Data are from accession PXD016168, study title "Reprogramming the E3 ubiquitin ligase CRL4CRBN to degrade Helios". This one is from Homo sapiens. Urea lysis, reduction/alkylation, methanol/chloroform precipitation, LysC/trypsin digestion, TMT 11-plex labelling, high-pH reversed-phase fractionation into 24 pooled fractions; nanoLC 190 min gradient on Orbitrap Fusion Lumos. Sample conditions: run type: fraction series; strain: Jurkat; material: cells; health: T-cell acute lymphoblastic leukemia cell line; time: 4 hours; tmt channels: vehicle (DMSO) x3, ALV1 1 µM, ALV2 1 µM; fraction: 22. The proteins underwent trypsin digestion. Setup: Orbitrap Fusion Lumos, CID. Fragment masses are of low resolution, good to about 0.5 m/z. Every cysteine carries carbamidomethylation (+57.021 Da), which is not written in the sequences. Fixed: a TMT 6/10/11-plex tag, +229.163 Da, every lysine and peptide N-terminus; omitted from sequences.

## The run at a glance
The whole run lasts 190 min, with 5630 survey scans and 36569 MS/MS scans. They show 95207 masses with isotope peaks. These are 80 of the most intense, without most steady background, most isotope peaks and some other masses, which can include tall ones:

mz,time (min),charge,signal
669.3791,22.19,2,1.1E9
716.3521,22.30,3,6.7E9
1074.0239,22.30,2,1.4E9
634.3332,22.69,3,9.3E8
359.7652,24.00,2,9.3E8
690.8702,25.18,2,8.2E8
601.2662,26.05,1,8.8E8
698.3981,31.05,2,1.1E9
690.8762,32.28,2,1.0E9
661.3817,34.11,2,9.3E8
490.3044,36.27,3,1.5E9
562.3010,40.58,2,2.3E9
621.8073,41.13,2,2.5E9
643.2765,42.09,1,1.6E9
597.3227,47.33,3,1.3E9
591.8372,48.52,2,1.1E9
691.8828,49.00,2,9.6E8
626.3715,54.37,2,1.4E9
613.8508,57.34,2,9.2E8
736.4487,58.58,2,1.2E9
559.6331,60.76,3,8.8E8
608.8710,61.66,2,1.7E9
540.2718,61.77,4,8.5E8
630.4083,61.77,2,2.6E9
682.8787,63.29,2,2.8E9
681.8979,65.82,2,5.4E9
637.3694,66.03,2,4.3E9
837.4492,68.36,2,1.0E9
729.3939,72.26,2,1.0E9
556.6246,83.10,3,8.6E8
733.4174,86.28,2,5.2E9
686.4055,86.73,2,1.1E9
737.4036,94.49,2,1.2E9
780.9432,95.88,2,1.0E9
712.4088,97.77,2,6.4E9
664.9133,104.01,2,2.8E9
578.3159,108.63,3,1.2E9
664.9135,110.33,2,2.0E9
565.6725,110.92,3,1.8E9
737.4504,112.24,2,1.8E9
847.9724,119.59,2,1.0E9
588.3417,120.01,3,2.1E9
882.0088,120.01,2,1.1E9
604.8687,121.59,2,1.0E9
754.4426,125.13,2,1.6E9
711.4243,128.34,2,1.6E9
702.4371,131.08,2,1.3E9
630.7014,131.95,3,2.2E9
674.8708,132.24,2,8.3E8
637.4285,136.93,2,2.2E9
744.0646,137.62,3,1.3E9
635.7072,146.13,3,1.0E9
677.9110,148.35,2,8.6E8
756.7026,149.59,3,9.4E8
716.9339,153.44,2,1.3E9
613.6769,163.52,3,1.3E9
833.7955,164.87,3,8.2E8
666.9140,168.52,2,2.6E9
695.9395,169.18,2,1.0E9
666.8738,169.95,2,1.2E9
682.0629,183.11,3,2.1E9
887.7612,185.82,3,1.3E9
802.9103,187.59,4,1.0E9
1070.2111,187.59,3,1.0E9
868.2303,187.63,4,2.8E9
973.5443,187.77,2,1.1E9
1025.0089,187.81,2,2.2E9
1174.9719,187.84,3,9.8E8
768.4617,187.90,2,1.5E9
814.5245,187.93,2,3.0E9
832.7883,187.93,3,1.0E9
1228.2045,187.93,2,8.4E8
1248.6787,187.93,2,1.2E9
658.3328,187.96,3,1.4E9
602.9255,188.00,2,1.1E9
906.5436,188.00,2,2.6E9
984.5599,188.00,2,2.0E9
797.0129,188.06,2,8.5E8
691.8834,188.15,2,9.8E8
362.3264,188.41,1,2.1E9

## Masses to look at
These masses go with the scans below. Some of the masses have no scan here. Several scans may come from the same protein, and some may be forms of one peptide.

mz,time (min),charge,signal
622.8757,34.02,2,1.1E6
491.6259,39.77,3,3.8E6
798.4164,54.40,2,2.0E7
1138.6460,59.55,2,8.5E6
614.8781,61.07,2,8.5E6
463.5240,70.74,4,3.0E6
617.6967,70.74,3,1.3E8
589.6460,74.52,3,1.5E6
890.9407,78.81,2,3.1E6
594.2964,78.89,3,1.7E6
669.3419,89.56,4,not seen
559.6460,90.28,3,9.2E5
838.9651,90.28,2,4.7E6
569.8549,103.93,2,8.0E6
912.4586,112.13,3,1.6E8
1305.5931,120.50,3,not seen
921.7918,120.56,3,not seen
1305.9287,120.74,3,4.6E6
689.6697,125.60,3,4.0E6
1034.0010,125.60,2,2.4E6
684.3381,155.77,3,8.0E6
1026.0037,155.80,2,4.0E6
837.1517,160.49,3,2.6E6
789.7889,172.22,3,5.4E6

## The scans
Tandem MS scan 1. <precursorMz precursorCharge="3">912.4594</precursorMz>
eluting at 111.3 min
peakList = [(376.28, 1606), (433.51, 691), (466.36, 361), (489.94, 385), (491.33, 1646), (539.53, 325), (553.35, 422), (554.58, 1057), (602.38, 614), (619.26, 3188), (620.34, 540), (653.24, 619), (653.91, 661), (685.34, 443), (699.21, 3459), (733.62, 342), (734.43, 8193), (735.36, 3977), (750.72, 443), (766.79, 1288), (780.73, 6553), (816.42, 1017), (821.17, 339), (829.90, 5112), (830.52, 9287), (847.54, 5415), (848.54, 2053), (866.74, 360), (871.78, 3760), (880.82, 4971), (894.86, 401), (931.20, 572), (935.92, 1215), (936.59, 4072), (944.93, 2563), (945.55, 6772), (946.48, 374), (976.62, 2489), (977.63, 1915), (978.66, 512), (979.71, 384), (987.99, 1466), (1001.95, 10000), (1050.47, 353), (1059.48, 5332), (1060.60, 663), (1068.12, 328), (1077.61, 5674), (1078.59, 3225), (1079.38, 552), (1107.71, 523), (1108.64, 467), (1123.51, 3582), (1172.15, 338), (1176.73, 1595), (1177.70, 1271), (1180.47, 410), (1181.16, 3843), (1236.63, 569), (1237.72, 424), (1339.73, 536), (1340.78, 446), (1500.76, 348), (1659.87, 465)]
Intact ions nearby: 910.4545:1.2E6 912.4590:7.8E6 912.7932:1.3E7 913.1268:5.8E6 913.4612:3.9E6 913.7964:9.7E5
Best hit: VHSPSGALEECYVTEIDQDK
Confidence: near certain
Protein: Filamin-A (FLNA, P21333)
Fragment assignments:
376.28  y1
433.51  b7++
466.36  b2
489.94  b8++
491.33  y2
539.53  y7++
553.35  b3
554.58  b9++
602.38  y3-NH3
619.26  y3 or b10++
699.21  b11++
734.43  y4
735.36  y4 isotope
780.73  b12++
829.90  b13++
847.54  y5
848.54  y5 isotope
880.82  b14++
935.92  y13++ or b15-H2O++
944.93  b15++
976.62  y6
977.63  y6 isotope
1001.95  b16++
1059.48  b17++
1077.61  y7
1078.59  y7 isotope
1107.71  b9
1123.51  b18++
1176.73  y8
1177.70  y8 isotope
1180.47  b19++
1236.63  b10
1237.72  b10 isotope
1339.73  y9
1340.78  y9 isotope

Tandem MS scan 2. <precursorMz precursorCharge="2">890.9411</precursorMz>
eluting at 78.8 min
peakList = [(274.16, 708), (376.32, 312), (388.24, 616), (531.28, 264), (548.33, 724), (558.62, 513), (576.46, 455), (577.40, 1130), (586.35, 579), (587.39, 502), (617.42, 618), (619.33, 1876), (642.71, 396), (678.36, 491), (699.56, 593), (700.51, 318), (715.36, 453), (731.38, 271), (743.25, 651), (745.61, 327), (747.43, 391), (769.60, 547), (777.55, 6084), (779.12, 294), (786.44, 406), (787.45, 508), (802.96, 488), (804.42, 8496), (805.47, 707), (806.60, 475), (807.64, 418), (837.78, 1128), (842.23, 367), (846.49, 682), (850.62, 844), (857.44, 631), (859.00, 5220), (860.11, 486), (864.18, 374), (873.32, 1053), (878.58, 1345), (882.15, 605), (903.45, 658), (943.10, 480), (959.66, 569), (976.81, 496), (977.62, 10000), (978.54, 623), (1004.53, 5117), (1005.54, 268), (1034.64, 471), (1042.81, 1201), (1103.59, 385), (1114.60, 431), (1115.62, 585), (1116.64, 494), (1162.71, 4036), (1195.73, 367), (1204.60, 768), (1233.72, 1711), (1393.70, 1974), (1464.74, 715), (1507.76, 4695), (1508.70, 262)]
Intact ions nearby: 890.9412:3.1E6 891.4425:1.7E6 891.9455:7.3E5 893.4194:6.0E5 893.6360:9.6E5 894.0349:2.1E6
Best hit: SPYTVTVGQACNPSA
Confidence: near certain
Protein: Filamin-A (FLNA, P21333)
Fragment assignments:
274.16  y3
388.24  y4
531.28  y5-NH3
548.33  y5
577.40  b3
619.33  y6
678.36  b4
747.43  y7
777.55  b5
786.44  y8-H2O
787.45  y8-NH3
804.42  y8
805.47  y8 isotope
850.62  a6
878.58  b6
882.15  precursor-H2O++
903.45  y9
959.66  b7-H2O
977.62  b7
978.54  b7 isotope
1004.53  y10
1005.54  y10 isotope
1034.64  b8
1103.59  y11
1162.71  b9
1204.60  y12
1233.72  b10
1393.70  b11
1464.74  y14
1507.76  b12
1508.70  b12 isotope

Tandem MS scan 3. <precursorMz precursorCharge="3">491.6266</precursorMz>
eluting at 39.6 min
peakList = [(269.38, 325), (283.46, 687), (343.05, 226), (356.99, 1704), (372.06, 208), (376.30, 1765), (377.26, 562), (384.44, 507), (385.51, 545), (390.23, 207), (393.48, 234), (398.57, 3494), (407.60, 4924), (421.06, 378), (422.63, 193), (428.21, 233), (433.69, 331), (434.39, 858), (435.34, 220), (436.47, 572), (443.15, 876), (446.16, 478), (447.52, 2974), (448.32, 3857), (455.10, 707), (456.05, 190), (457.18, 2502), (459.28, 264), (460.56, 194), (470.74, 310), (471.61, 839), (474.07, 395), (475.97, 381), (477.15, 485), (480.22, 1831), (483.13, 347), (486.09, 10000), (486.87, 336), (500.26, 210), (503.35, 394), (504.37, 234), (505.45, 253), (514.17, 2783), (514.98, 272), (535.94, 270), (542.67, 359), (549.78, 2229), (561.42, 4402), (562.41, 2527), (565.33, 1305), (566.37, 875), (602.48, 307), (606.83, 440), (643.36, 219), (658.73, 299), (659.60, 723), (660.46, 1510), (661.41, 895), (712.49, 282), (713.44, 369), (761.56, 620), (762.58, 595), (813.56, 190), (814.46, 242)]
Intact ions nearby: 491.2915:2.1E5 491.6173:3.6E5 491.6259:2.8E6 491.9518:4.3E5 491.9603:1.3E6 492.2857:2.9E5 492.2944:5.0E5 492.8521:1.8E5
Best hit: PTHFTVNAK
Confidence: near certain
Protein: Filamin-A (FLNA, P21333)
Fragment assignments:
356.99  b4++
376.30  y1
377.26  y1 isotope
407.60  b5++
457.18  b6++
549.78  b8++
561.42  y3
565.33  b3
660.46  y4
712.49  b4
761.56  y5
813.56  b5

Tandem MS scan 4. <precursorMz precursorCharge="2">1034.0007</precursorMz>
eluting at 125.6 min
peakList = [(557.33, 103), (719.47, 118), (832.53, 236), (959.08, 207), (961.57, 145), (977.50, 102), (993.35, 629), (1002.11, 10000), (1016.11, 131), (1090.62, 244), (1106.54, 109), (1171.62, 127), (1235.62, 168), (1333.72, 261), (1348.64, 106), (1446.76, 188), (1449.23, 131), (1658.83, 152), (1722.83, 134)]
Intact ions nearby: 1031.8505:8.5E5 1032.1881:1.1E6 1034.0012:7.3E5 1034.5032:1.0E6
Best hit: DM[Oxidation]EINEEELTGCILR
Confidence: very likely
Protein: ATPase family gene 2 protein homolog A (AFG2A, Q8NB90)
Fragment assignments:
719.47  y6
832.53  y7
977.50  b6
1090.62  y9
1106.54  b7
1235.62  b8
1333.72  y11
1348.64  b9

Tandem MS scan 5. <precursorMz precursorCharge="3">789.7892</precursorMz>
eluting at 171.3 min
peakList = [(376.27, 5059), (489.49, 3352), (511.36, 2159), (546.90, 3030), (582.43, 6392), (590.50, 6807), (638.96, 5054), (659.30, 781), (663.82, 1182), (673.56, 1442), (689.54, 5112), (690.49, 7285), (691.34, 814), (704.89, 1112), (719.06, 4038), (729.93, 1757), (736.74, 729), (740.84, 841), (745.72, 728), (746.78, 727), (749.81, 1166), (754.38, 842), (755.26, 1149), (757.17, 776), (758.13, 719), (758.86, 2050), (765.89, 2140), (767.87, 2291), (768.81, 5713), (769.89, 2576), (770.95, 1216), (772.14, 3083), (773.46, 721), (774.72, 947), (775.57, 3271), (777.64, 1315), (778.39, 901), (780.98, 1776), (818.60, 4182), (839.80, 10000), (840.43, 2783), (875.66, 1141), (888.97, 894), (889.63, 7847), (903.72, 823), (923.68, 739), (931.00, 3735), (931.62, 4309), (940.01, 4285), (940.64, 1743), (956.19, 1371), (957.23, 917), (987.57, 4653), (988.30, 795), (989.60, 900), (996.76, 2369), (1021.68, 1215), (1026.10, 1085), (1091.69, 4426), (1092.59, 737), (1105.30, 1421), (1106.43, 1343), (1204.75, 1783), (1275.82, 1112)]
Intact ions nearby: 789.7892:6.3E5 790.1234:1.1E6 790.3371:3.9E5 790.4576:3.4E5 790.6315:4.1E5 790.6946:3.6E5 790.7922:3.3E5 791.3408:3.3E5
Best hit: SPYIPPHAALCLEVTLK
Confidence: near certain
Protein: Peptidyl-prolyl cis-trans isomerase FKBP8 (FKBP8, Q14318)
Fragment assignments:
376.27  y1
489.49  y2
511.36  b7++
546.90  b8++
582.43  b9++
590.50  y3
689.54  y4
690.49  b4
691.34  b4 isotope
719.06  b11++
775.57  b12++
818.60  y5
839.80  y13++
840.43  b13++
889.63  b14++
931.62  y6
940.01  b15++
987.57  b16-H2O++
996.76  b16++
1021.68  b7
1026.10  y16++
1091.69  y7
1204.75  y8
1275.82  y9

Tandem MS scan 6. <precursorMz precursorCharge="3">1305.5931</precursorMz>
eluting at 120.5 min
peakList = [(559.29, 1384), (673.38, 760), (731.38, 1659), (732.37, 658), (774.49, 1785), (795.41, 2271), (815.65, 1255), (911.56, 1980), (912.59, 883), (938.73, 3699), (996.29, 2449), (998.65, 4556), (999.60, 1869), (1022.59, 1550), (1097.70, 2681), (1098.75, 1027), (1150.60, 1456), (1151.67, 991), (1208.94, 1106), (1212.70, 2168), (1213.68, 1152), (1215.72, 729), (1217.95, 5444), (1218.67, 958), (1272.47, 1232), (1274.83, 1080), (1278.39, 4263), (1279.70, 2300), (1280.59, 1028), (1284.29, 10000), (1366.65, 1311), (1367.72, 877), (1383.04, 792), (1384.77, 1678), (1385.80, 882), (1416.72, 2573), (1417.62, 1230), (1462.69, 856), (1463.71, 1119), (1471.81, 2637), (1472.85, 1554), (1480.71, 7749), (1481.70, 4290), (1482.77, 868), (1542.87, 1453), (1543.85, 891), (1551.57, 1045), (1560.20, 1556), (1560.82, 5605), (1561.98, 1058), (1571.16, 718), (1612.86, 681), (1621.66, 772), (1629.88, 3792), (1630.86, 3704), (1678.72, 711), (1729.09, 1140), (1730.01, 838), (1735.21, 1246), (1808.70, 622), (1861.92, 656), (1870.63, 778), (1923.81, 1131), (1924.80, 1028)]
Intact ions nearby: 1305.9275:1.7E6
Best hit: SM[Oxidation]SEDGGLQESN[Deamidated]PCADDFVSASTADVSHTNLGTIR
Confidence: long shot
Runners-up: SM[Oxidation]SEDGGLQESNPCADDFVSASTADVSHTNLGTIR selected as M+1 (long shot)
Protein: Late secretory pathway protein AVL9 homolog (AVL9, Q8NBF6), if the peptide is right
Fragment assignments (best match):
559.29  y5
673.38  y6
774.49  y7
795.41  b5
815.65  y16++
911.56  y8
912.59  y8 isotope
938.73  y18++
996.29  y19++
998.65  y9
999.60  y9 isotope
1022.59  b8
1097.70  y10
1098.75  y10 isotope
1150.60  b9
1151.67  b9 isotope
1212.70  y11
1213.68  y11 isotope
1217.95  y23++
1279.70  b10
1280.59  b10 isotope
1366.65  b11
1383.04  y26++
1384.77  y13
1385.80  y13 isotope
1463.71  b12-H2O
1471.81  y14
1472.85  y14 isotope
1542.87  y15
1543.85  y15 isotope
1560.82  y30++
1571.16  b28++
1621.66  b29++
1629.88  y16
1630.86  y16 isotope
1678.72  b30++
1729.09  y17
1730.01  y17 isotope
1735.21  b31++
1861.92  b34-H2O++

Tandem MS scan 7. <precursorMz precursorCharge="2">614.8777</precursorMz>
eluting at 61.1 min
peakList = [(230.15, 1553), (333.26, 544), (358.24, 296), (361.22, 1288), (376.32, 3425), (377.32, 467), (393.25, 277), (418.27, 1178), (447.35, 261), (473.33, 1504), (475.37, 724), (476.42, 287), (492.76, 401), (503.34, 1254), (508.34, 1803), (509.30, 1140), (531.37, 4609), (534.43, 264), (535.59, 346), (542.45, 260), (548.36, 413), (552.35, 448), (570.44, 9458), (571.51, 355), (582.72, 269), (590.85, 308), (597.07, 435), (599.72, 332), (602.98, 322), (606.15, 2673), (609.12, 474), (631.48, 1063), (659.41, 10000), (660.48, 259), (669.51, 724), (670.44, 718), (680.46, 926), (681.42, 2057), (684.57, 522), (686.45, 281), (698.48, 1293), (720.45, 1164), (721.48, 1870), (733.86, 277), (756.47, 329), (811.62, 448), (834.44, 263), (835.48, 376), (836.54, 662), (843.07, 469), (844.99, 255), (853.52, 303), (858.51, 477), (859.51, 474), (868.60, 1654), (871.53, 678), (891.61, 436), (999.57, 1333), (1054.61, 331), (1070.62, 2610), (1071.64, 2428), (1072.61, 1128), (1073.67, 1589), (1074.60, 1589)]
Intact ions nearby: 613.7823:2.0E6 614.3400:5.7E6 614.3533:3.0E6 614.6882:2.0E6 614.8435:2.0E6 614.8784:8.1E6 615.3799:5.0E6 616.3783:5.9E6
Best hit: MGIQPPK
Confidence: very likely
Runners-up: MGLQPPK (long shot)
Protein: ATPase family gene 2 protein homolog A (AFG2A, Q8NB90) (or a close relative)
Fragment assignments (best match):
333.26  a1
358.24  y1-H2O
361.22  b1
376.32  y1
377.32  y1 isotope
418.27  b2
473.33  y2
503.34  a3
531.37  b3
552.35  y3-H2O
570.44  y3
571.51  y3 isotope
606.15  precursor-H2O++
659.41  b4
660.48  b4 isotope
680.46  y4-H2O
681.42  y4-NH3
698.48  y4
756.47  b5
811.62  y5
835.48  b6-H2O
836.54  b6-NH3
853.52  b6
868.60  y6

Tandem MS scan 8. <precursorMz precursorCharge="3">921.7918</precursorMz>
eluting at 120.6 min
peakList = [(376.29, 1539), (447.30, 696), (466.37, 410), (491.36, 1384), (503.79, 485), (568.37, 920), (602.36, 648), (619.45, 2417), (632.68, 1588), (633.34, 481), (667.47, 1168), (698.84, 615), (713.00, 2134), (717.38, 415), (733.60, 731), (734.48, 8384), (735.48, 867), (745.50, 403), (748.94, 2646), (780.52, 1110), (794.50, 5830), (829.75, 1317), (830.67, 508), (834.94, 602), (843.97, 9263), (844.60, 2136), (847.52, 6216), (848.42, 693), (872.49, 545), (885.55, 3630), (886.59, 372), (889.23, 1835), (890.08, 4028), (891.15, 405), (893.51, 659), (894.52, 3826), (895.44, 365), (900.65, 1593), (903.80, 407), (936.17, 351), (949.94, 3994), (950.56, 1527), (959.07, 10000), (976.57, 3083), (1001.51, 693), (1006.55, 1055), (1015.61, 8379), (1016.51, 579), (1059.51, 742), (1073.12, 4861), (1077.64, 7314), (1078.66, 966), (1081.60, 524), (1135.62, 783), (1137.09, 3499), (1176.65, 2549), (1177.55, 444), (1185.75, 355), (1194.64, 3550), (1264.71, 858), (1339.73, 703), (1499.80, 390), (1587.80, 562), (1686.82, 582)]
Against scan 1, the neutral mass is about 28.00 Da heavier. Recurring here: scan 1's y1, y2, y4, y5, y6, y7, y8 and y9. Moved by the same mass, divided by the ion's charge: that scan's b7++ to 447.30, b8++ to 503.79, b9 to 1135.62, b9++ to 568.37, b10 to 1264.71.
Best hit: VHSPS[Formyl]GALEECYVTEIDQDK
Confidence: toss-up
Runners-up: VHS[Formyl]PSGALEECYVTEIDQDK (long shot)
Protein: Filamin-A (FLNA, P21333)
Fragment assignments (best match):
376.29  y1
447.30  b7++
466.37  b2
491.36  y2
503.79  b8++
568.37  b9++
602.36  y3-NH3
619.45  y3
632.68  b10++
713.00  b11++
717.38  y4-NH3
734.48  y4
735.48  y4 isotope
794.50  b12++
834.94  b13-H2O++
843.97  b13++
847.52  y5
848.42  y5 isotope
885.55  b14-H2O++
893.51  b7
894.52  b14++
936.17  y13++
949.94  b15-H2O++
959.07  b15++
976.57  y6
1006.55  b8 or b16-H2O++
1015.61  b16++
1059.51  y7-H2O
1073.12  b17++
1077.64  y7
1078.66  y7 isotope
1135.62  b9
1137.09  b18++
1176.65  y8
1177.55  y8 isotope
1185.75  b19-H2O++
1194.64  b19++
1264.71  b10
1339.73  y9
1499.80  y10
1587.80  b12
1686.82  b13

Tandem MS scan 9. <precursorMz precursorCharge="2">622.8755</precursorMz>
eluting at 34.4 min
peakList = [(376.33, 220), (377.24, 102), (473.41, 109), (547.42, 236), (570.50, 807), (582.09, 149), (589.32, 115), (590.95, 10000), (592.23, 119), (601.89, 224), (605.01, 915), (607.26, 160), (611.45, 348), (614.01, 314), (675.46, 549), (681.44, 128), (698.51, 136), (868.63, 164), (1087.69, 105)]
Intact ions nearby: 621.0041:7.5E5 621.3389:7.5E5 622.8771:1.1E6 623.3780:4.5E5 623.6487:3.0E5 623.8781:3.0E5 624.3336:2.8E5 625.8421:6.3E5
Relative to scan 7, the neutral mass is about 16.00 Da heavier. Shared peaks include scan 7's y1, y2 and y3. Shifted by that mass: that scan's b3 to 547.42, b4 to 675.46.
Best hit: M[Oxidation]GIQPPK
Confidence: likely
Runners-up: M[Oxidation]GLQPPK (long shot)
Protein: ATPase family gene 2 protein homolog A (AFG2A, Q8NB90) (or a close relative)
Fragment assignments (best match):
376.33  y1
473.41  y2
547.42  b3
570.50  y3
614.01  precursor-H2O++
675.46  b4

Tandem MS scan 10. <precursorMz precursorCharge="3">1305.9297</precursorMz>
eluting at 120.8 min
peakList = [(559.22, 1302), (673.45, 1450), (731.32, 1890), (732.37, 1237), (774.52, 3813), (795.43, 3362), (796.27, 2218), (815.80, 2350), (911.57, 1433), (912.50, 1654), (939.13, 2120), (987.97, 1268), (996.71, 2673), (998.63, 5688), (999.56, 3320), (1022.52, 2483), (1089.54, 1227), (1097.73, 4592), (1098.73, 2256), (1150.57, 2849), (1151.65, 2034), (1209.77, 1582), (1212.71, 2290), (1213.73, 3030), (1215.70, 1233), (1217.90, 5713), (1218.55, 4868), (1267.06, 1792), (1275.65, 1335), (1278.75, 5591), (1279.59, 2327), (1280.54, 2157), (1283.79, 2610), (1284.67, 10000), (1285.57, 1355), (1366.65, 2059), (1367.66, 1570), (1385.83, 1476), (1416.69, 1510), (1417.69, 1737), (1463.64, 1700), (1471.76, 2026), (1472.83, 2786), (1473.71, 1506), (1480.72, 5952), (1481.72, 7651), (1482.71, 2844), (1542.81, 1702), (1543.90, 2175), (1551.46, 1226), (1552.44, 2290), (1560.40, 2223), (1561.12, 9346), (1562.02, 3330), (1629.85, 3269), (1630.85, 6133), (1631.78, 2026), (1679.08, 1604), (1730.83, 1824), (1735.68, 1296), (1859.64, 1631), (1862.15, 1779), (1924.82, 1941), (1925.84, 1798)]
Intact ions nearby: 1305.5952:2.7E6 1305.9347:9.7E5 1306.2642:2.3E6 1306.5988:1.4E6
Best hit: SM[Oxidation]SEDGGLQESNPCADDFVSASTADVSHTNLGTIR selected as M+2
Confidence: very likely
Protein: Late secretory pathway protein AVL9 homolog (AVL9, Q8NBF6)
Fragment assignments:
673.45  y6
774.52  y7
795.43  b5
796.27  b5 isotope
911.57  y8
998.63  y9
999.56  y9 isotope
1022.52  b8
1097.73  y10
1098.73  y10 isotope
1150.57  b9
1151.65  b9 isotope
1212.71  y11
1217.90  y23++
1283.79  y12
1366.65  b11
1367.66  b11 isotope
1463.64  b12-NH3
1471.76  y14
1480.72  b12
1542.81  y15
1551.46  y30-H2O++
1560.40  y30++
1629.85  y16

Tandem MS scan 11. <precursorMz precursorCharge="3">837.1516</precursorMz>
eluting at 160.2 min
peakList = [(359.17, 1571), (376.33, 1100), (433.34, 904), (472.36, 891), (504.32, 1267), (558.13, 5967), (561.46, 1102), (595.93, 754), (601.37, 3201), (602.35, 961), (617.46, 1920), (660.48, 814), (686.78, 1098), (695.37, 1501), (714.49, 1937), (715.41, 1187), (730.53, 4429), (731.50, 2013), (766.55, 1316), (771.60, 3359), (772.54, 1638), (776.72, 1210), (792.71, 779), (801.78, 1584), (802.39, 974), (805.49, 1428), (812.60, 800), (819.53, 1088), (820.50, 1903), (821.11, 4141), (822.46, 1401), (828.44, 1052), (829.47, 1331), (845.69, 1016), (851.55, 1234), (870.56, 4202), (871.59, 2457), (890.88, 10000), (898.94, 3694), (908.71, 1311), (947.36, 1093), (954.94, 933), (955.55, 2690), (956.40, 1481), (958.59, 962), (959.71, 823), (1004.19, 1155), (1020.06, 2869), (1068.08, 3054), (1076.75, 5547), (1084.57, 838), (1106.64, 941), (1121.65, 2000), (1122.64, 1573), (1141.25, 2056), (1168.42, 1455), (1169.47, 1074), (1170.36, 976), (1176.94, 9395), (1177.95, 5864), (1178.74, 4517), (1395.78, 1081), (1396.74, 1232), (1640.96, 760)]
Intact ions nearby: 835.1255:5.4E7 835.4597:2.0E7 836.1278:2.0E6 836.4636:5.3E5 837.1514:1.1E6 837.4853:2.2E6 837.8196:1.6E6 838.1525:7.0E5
Best hit: EIEIGVPNAQDRLDILQK
Confidence: near certain
Protein: ATPase family gene 2 protein homolog A (AFG2A, Q8NB90)
Fragment assignments:
359.17  b1
376.33  y1
472.36  b2
504.32  y2
558.13  y7++
601.37  b3
602.35  b3 isotope
617.46  y3
714.49  b4
730.53  y4
731.50  y4 isotope
771.60  b5
772.54  b5 isotope
776.72  b12++
820.50  y12++
845.69  y5
870.56  b6
871.59  b6 isotope
890.88  b14++
898.94  y14++
947.36  b15++
955.55  y15++
958.59  y6
1020.06  y16++
1068.08  b17++
1395.78  b11

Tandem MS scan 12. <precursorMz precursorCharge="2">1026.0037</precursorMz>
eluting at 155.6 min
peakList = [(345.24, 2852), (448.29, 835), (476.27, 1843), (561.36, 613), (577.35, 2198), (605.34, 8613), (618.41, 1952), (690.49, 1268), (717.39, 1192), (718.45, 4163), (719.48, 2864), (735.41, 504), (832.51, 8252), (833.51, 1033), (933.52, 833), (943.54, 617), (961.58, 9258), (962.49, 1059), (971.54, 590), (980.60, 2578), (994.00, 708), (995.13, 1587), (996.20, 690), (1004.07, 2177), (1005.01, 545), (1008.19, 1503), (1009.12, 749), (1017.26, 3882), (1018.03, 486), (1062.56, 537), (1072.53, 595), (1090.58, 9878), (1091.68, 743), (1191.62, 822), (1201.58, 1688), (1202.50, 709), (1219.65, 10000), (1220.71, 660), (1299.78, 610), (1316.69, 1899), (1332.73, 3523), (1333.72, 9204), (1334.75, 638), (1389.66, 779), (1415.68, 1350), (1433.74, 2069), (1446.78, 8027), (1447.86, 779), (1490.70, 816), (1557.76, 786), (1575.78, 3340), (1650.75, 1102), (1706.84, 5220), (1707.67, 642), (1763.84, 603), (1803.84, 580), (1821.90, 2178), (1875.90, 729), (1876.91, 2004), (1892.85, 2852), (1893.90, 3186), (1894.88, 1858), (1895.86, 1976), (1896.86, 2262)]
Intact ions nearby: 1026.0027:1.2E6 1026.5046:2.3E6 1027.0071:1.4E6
Relative to scan 4, this peptide measures about 15.99 Da lighter. Shared peaks include scan 4's y6, y9 and y11. Moved by the same mass: that scan's b9 to 1332.73.
Best hit: DMEINEEELTGCILR
Confidence: near certain
Protein: ATPase family gene 2 protein homolog A (AFG2A, Q8NB90)
Fragment assignments:
345.24  b1
448.29  a2
476.27  b2
561.36  y4
577.35  a3
605.34  b3
618.41  y5
690.49  a4
718.45  b4
719.48  y6
832.51  y7 or b5
933.52  a6
961.58  y8
962.49  y8 isotope
1017.26  precursor-H2O++
1062.56  a7
1090.58  y9
1091.68  y9 isotope
1191.62  a8
1201.58  b8-H2O
1219.65  y10
1220.71  y10 isotope
1316.69  y11-NH3
1332.73  b9
1333.72  y11
1334.75  y11 isotope
1415.68  b10-H2O
1433.74  b10
1446.78  y12
1447.86  y12 isotope
1490.70  b11
1557.76  y13-H2O
1575.78  y13
1650.75  b12
1706.84  y14
1707.67  y14 isotope
1763.84  b13
1876.91  b14

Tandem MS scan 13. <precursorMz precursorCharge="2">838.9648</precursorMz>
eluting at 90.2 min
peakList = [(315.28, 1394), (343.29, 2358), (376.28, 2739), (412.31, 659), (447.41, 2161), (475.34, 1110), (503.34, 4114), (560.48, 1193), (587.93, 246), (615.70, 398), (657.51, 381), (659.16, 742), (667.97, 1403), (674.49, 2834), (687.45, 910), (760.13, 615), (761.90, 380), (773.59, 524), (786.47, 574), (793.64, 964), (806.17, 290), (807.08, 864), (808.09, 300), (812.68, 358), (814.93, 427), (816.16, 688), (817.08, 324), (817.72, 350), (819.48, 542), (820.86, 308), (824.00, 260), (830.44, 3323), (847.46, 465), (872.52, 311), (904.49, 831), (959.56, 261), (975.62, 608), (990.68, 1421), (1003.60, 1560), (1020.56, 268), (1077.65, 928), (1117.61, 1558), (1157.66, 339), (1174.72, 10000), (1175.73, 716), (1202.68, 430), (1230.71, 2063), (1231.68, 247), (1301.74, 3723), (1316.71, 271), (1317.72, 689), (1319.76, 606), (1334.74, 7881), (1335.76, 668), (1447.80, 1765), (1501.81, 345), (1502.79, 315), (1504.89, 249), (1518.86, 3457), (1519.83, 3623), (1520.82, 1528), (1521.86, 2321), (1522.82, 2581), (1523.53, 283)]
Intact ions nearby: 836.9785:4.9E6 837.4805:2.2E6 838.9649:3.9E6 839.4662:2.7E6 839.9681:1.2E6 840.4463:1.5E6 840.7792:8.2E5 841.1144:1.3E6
Best hit: ICPSCGVNLAK
Confidence: near certain
Protein: HMG domain-containing protein 3 (HMGXB3, Q12766)
Fragment assignments:
315.28  a1
343.29  b1
376.28  y1
447.41  y2
475.34  a2
503.34  b2
560.48  y3
587.93  y9++
657.51  y4-NH3
667.97  y10++
674.49  y4
687.45  b4
773.59  y5
812.68  y6-H2O
819.48  a5
847.46  b5
904.49  b6
975.62  a7
990.68  y7
1003.60  b7
1077.65  y8
1117.61  b8
1157.66  y9-NH3
1174.72  y9
1175.73  y9 isotope
1202.68  a9
1230.71  b9
1231.68  b9 isotope
1301.74  b10
1316.71  y10-H2O
1317.72  y10-NH3
1334.74  y10
1335.76  y10 isotope

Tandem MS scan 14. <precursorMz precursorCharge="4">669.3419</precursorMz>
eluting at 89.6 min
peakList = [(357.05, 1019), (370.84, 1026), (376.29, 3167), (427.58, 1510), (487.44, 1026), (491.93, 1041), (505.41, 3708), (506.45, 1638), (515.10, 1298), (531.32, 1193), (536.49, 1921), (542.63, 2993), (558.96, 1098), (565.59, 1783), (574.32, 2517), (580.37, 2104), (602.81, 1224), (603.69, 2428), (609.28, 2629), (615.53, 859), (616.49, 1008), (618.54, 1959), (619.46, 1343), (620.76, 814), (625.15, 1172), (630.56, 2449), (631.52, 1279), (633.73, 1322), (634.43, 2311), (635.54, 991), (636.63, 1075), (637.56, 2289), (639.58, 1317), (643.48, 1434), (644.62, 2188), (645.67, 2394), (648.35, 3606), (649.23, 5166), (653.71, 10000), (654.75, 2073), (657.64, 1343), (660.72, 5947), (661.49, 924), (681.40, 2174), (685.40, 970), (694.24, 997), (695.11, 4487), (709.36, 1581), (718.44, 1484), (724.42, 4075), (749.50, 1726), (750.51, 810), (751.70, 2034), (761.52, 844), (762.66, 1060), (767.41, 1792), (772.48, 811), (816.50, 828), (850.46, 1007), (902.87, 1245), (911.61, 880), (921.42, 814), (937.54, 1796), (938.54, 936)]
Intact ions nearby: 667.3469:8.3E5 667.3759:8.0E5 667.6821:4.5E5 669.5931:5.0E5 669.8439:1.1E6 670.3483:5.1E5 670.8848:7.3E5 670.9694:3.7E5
Best hit: LLM[Oxidation]HLEEM[Oxidation]QHTISTDEEK
Confidence: near certain
Protein: Rho guanine nucleotide exchange factor 1 (ARHGEF1, Q92888)
Fragment assignments:
370.84  b4++
376.29  y1
491.93  b6++
505.41  y2
506.45  y2 isotope
634.43  y3
635.54  y3 isotope
724.42  b16+++
749.50  y4
750.51  y4 isotope
762.66  b10++
850.46  y5
911.61  y13++
937.54  y6
938.54  y6 isotope

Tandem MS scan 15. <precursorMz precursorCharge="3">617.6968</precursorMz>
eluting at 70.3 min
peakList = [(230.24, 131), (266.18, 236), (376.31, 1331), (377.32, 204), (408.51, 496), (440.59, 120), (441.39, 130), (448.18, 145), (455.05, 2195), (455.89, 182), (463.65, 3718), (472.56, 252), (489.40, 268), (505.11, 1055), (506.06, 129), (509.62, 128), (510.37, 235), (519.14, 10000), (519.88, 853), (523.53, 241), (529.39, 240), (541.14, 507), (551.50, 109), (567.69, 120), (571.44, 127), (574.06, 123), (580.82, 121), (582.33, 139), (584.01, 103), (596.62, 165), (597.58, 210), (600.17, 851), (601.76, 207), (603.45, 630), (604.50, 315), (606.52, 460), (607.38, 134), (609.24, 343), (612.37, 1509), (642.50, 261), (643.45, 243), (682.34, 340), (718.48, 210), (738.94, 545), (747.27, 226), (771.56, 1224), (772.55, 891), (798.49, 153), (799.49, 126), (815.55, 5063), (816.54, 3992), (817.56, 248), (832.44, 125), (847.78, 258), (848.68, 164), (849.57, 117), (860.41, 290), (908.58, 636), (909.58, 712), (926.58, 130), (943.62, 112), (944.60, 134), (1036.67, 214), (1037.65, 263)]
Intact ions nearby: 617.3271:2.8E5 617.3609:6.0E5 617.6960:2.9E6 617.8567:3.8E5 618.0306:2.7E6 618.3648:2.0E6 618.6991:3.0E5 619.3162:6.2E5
Best hit: SLVLEHQPDNIK
Confidence: near certain
Protein: Peptidyl-prolyl cis-trans isomerase FKBP8 (FKBP8, Q14318)
Fragment assignments:
376.31  y1
377.32  y1 isotope
455.05  b6++
489.40  y2
519.14  b7++
529.39  b3
603.45  y3
604.50  y3 isotope
642.50  b4
718.48  y4
771.56  b5
815.55  y5
908.58  b6
943.62  y6
1036.67  b7

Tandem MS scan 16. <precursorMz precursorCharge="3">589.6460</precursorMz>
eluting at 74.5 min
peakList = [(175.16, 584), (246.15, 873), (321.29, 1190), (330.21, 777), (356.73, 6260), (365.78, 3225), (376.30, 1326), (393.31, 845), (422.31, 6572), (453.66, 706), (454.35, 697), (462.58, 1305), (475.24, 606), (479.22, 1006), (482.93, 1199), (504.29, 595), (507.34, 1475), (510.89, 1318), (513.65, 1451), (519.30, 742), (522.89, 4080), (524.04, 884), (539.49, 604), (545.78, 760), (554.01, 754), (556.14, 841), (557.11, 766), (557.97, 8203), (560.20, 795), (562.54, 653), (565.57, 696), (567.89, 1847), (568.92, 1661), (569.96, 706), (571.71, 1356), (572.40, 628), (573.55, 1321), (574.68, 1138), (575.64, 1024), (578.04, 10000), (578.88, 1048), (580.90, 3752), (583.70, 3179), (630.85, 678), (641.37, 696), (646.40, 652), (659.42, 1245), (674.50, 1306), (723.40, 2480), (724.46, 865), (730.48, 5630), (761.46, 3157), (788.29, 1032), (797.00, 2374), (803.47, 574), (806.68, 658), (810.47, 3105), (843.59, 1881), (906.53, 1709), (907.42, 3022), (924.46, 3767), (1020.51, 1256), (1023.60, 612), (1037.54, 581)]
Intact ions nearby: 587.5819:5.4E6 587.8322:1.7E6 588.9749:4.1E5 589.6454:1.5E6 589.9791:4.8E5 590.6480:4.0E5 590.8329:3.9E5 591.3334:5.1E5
Best hit: SAAVTALNSESNFAR
Confidence: near certain
Protein: Citrate synthase, mitochondrial (CS, O75390)
Fragment assignments:
175.16  y1
246.15  y2
365.78  b6++
376.30  y3-NH3
393.31  y3
422.31  b7++
462.58  y8++
479.22  b8++
507.34  y4
519.30  y9++
522.89  b9++
545.78  y10-H2O++
583.70  precursor-H2O+++
630.85  b11++
641.37  b5-H2O
659.42  b5
723.40  y6
724.46  y6 isotope
730.48  b6
761.46  b13++
797.00  b14++
810.47  y7
843.59  b7
924.46  y8
1020.51  y9-NH3
1037.54  y9

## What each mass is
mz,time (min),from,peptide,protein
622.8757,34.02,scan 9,M[Oxidation]GIQPPK (I or L uncertain),AFG2A (or a close relative)
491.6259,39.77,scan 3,PTHFTVNAK,FLNA
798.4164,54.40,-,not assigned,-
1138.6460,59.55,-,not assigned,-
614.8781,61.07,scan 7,MGIQPPK,AFG2A (or a close relative)
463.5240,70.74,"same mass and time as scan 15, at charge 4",SLVLEHQPDNIK,FKBP8
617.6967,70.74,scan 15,SLVLEHQPDNIK,FKBP8
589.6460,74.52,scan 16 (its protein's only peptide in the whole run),SAAVTALNSESNFAR,CS (rests on one peptide)
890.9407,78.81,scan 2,SPYTVTVGQACNPSA,FLNA
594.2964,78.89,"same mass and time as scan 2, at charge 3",SPYTVTVGQACNPSA,FLNA
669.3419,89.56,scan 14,LLM[Oxidation]HLEEM[Oxidation]QHTISTDEEK,ARHGEF1
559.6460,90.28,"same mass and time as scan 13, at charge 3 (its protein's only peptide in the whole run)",ICPSCGVNLAK,HMGXB3 (rests on one peptide)
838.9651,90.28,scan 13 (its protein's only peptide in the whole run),ICPSCGVNLAK,HMGXB3 (rests on one peptide)
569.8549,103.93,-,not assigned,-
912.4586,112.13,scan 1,VHSPSGALEECYVTEIDQDK,FLNA
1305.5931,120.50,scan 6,SM[Oxidation]SEDGGLQESN[Deamidated]PCADDFVSASTADVSHTNLGTIR (only a guess),"AVL9, if the peptide is right"
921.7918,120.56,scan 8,VHSPS[Formyl]GALEECYVTEIDQDK (site uncertain),FLNA
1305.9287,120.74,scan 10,SM[Oxidation]SEDGGLQESNPCADDFVSASTADVSHTNLGTIR selected as M+2,AVL9
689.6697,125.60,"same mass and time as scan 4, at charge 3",DM[Oxidation]EINEEELTGCILR,AFG2A
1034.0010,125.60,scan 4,DM[Oxidation]EINEEELTGCILR,AFG2A
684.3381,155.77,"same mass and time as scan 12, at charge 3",DMEINEEELTGCILR,AFG2A
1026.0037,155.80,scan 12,DMEINEEELTGCILR,AFG2A
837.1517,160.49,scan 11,EIEIGVPNAQDRLDILQK,AFG2A
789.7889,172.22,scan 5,SPYIPPHAALCLEVTLK,FKBP8

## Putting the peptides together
- Scans 1, 2, 3 and 8: 3 peptides of Filamin-A (FLNA, P21333). These scans cover residues 468-482, 892-900 and 2368-2387 of its 2647 residues.
- Scans 4, 7, 9, 11 and 12: 3 peptides of ATPase family gene 2 protein homolog A (AFG2A, Q8NB90). These scans cover residues 152-166, 518-535 and 656-662 of its 893 residues. 1 of the peptides could also come from a close relative.
- Scans 5 and 15: 2 peptides of Peptidyl-prolyl cis-trans isomerase FKBP8 (FKBP8, Q14318). These scans cover residues 185-201 and 296-307 of its 412 residues.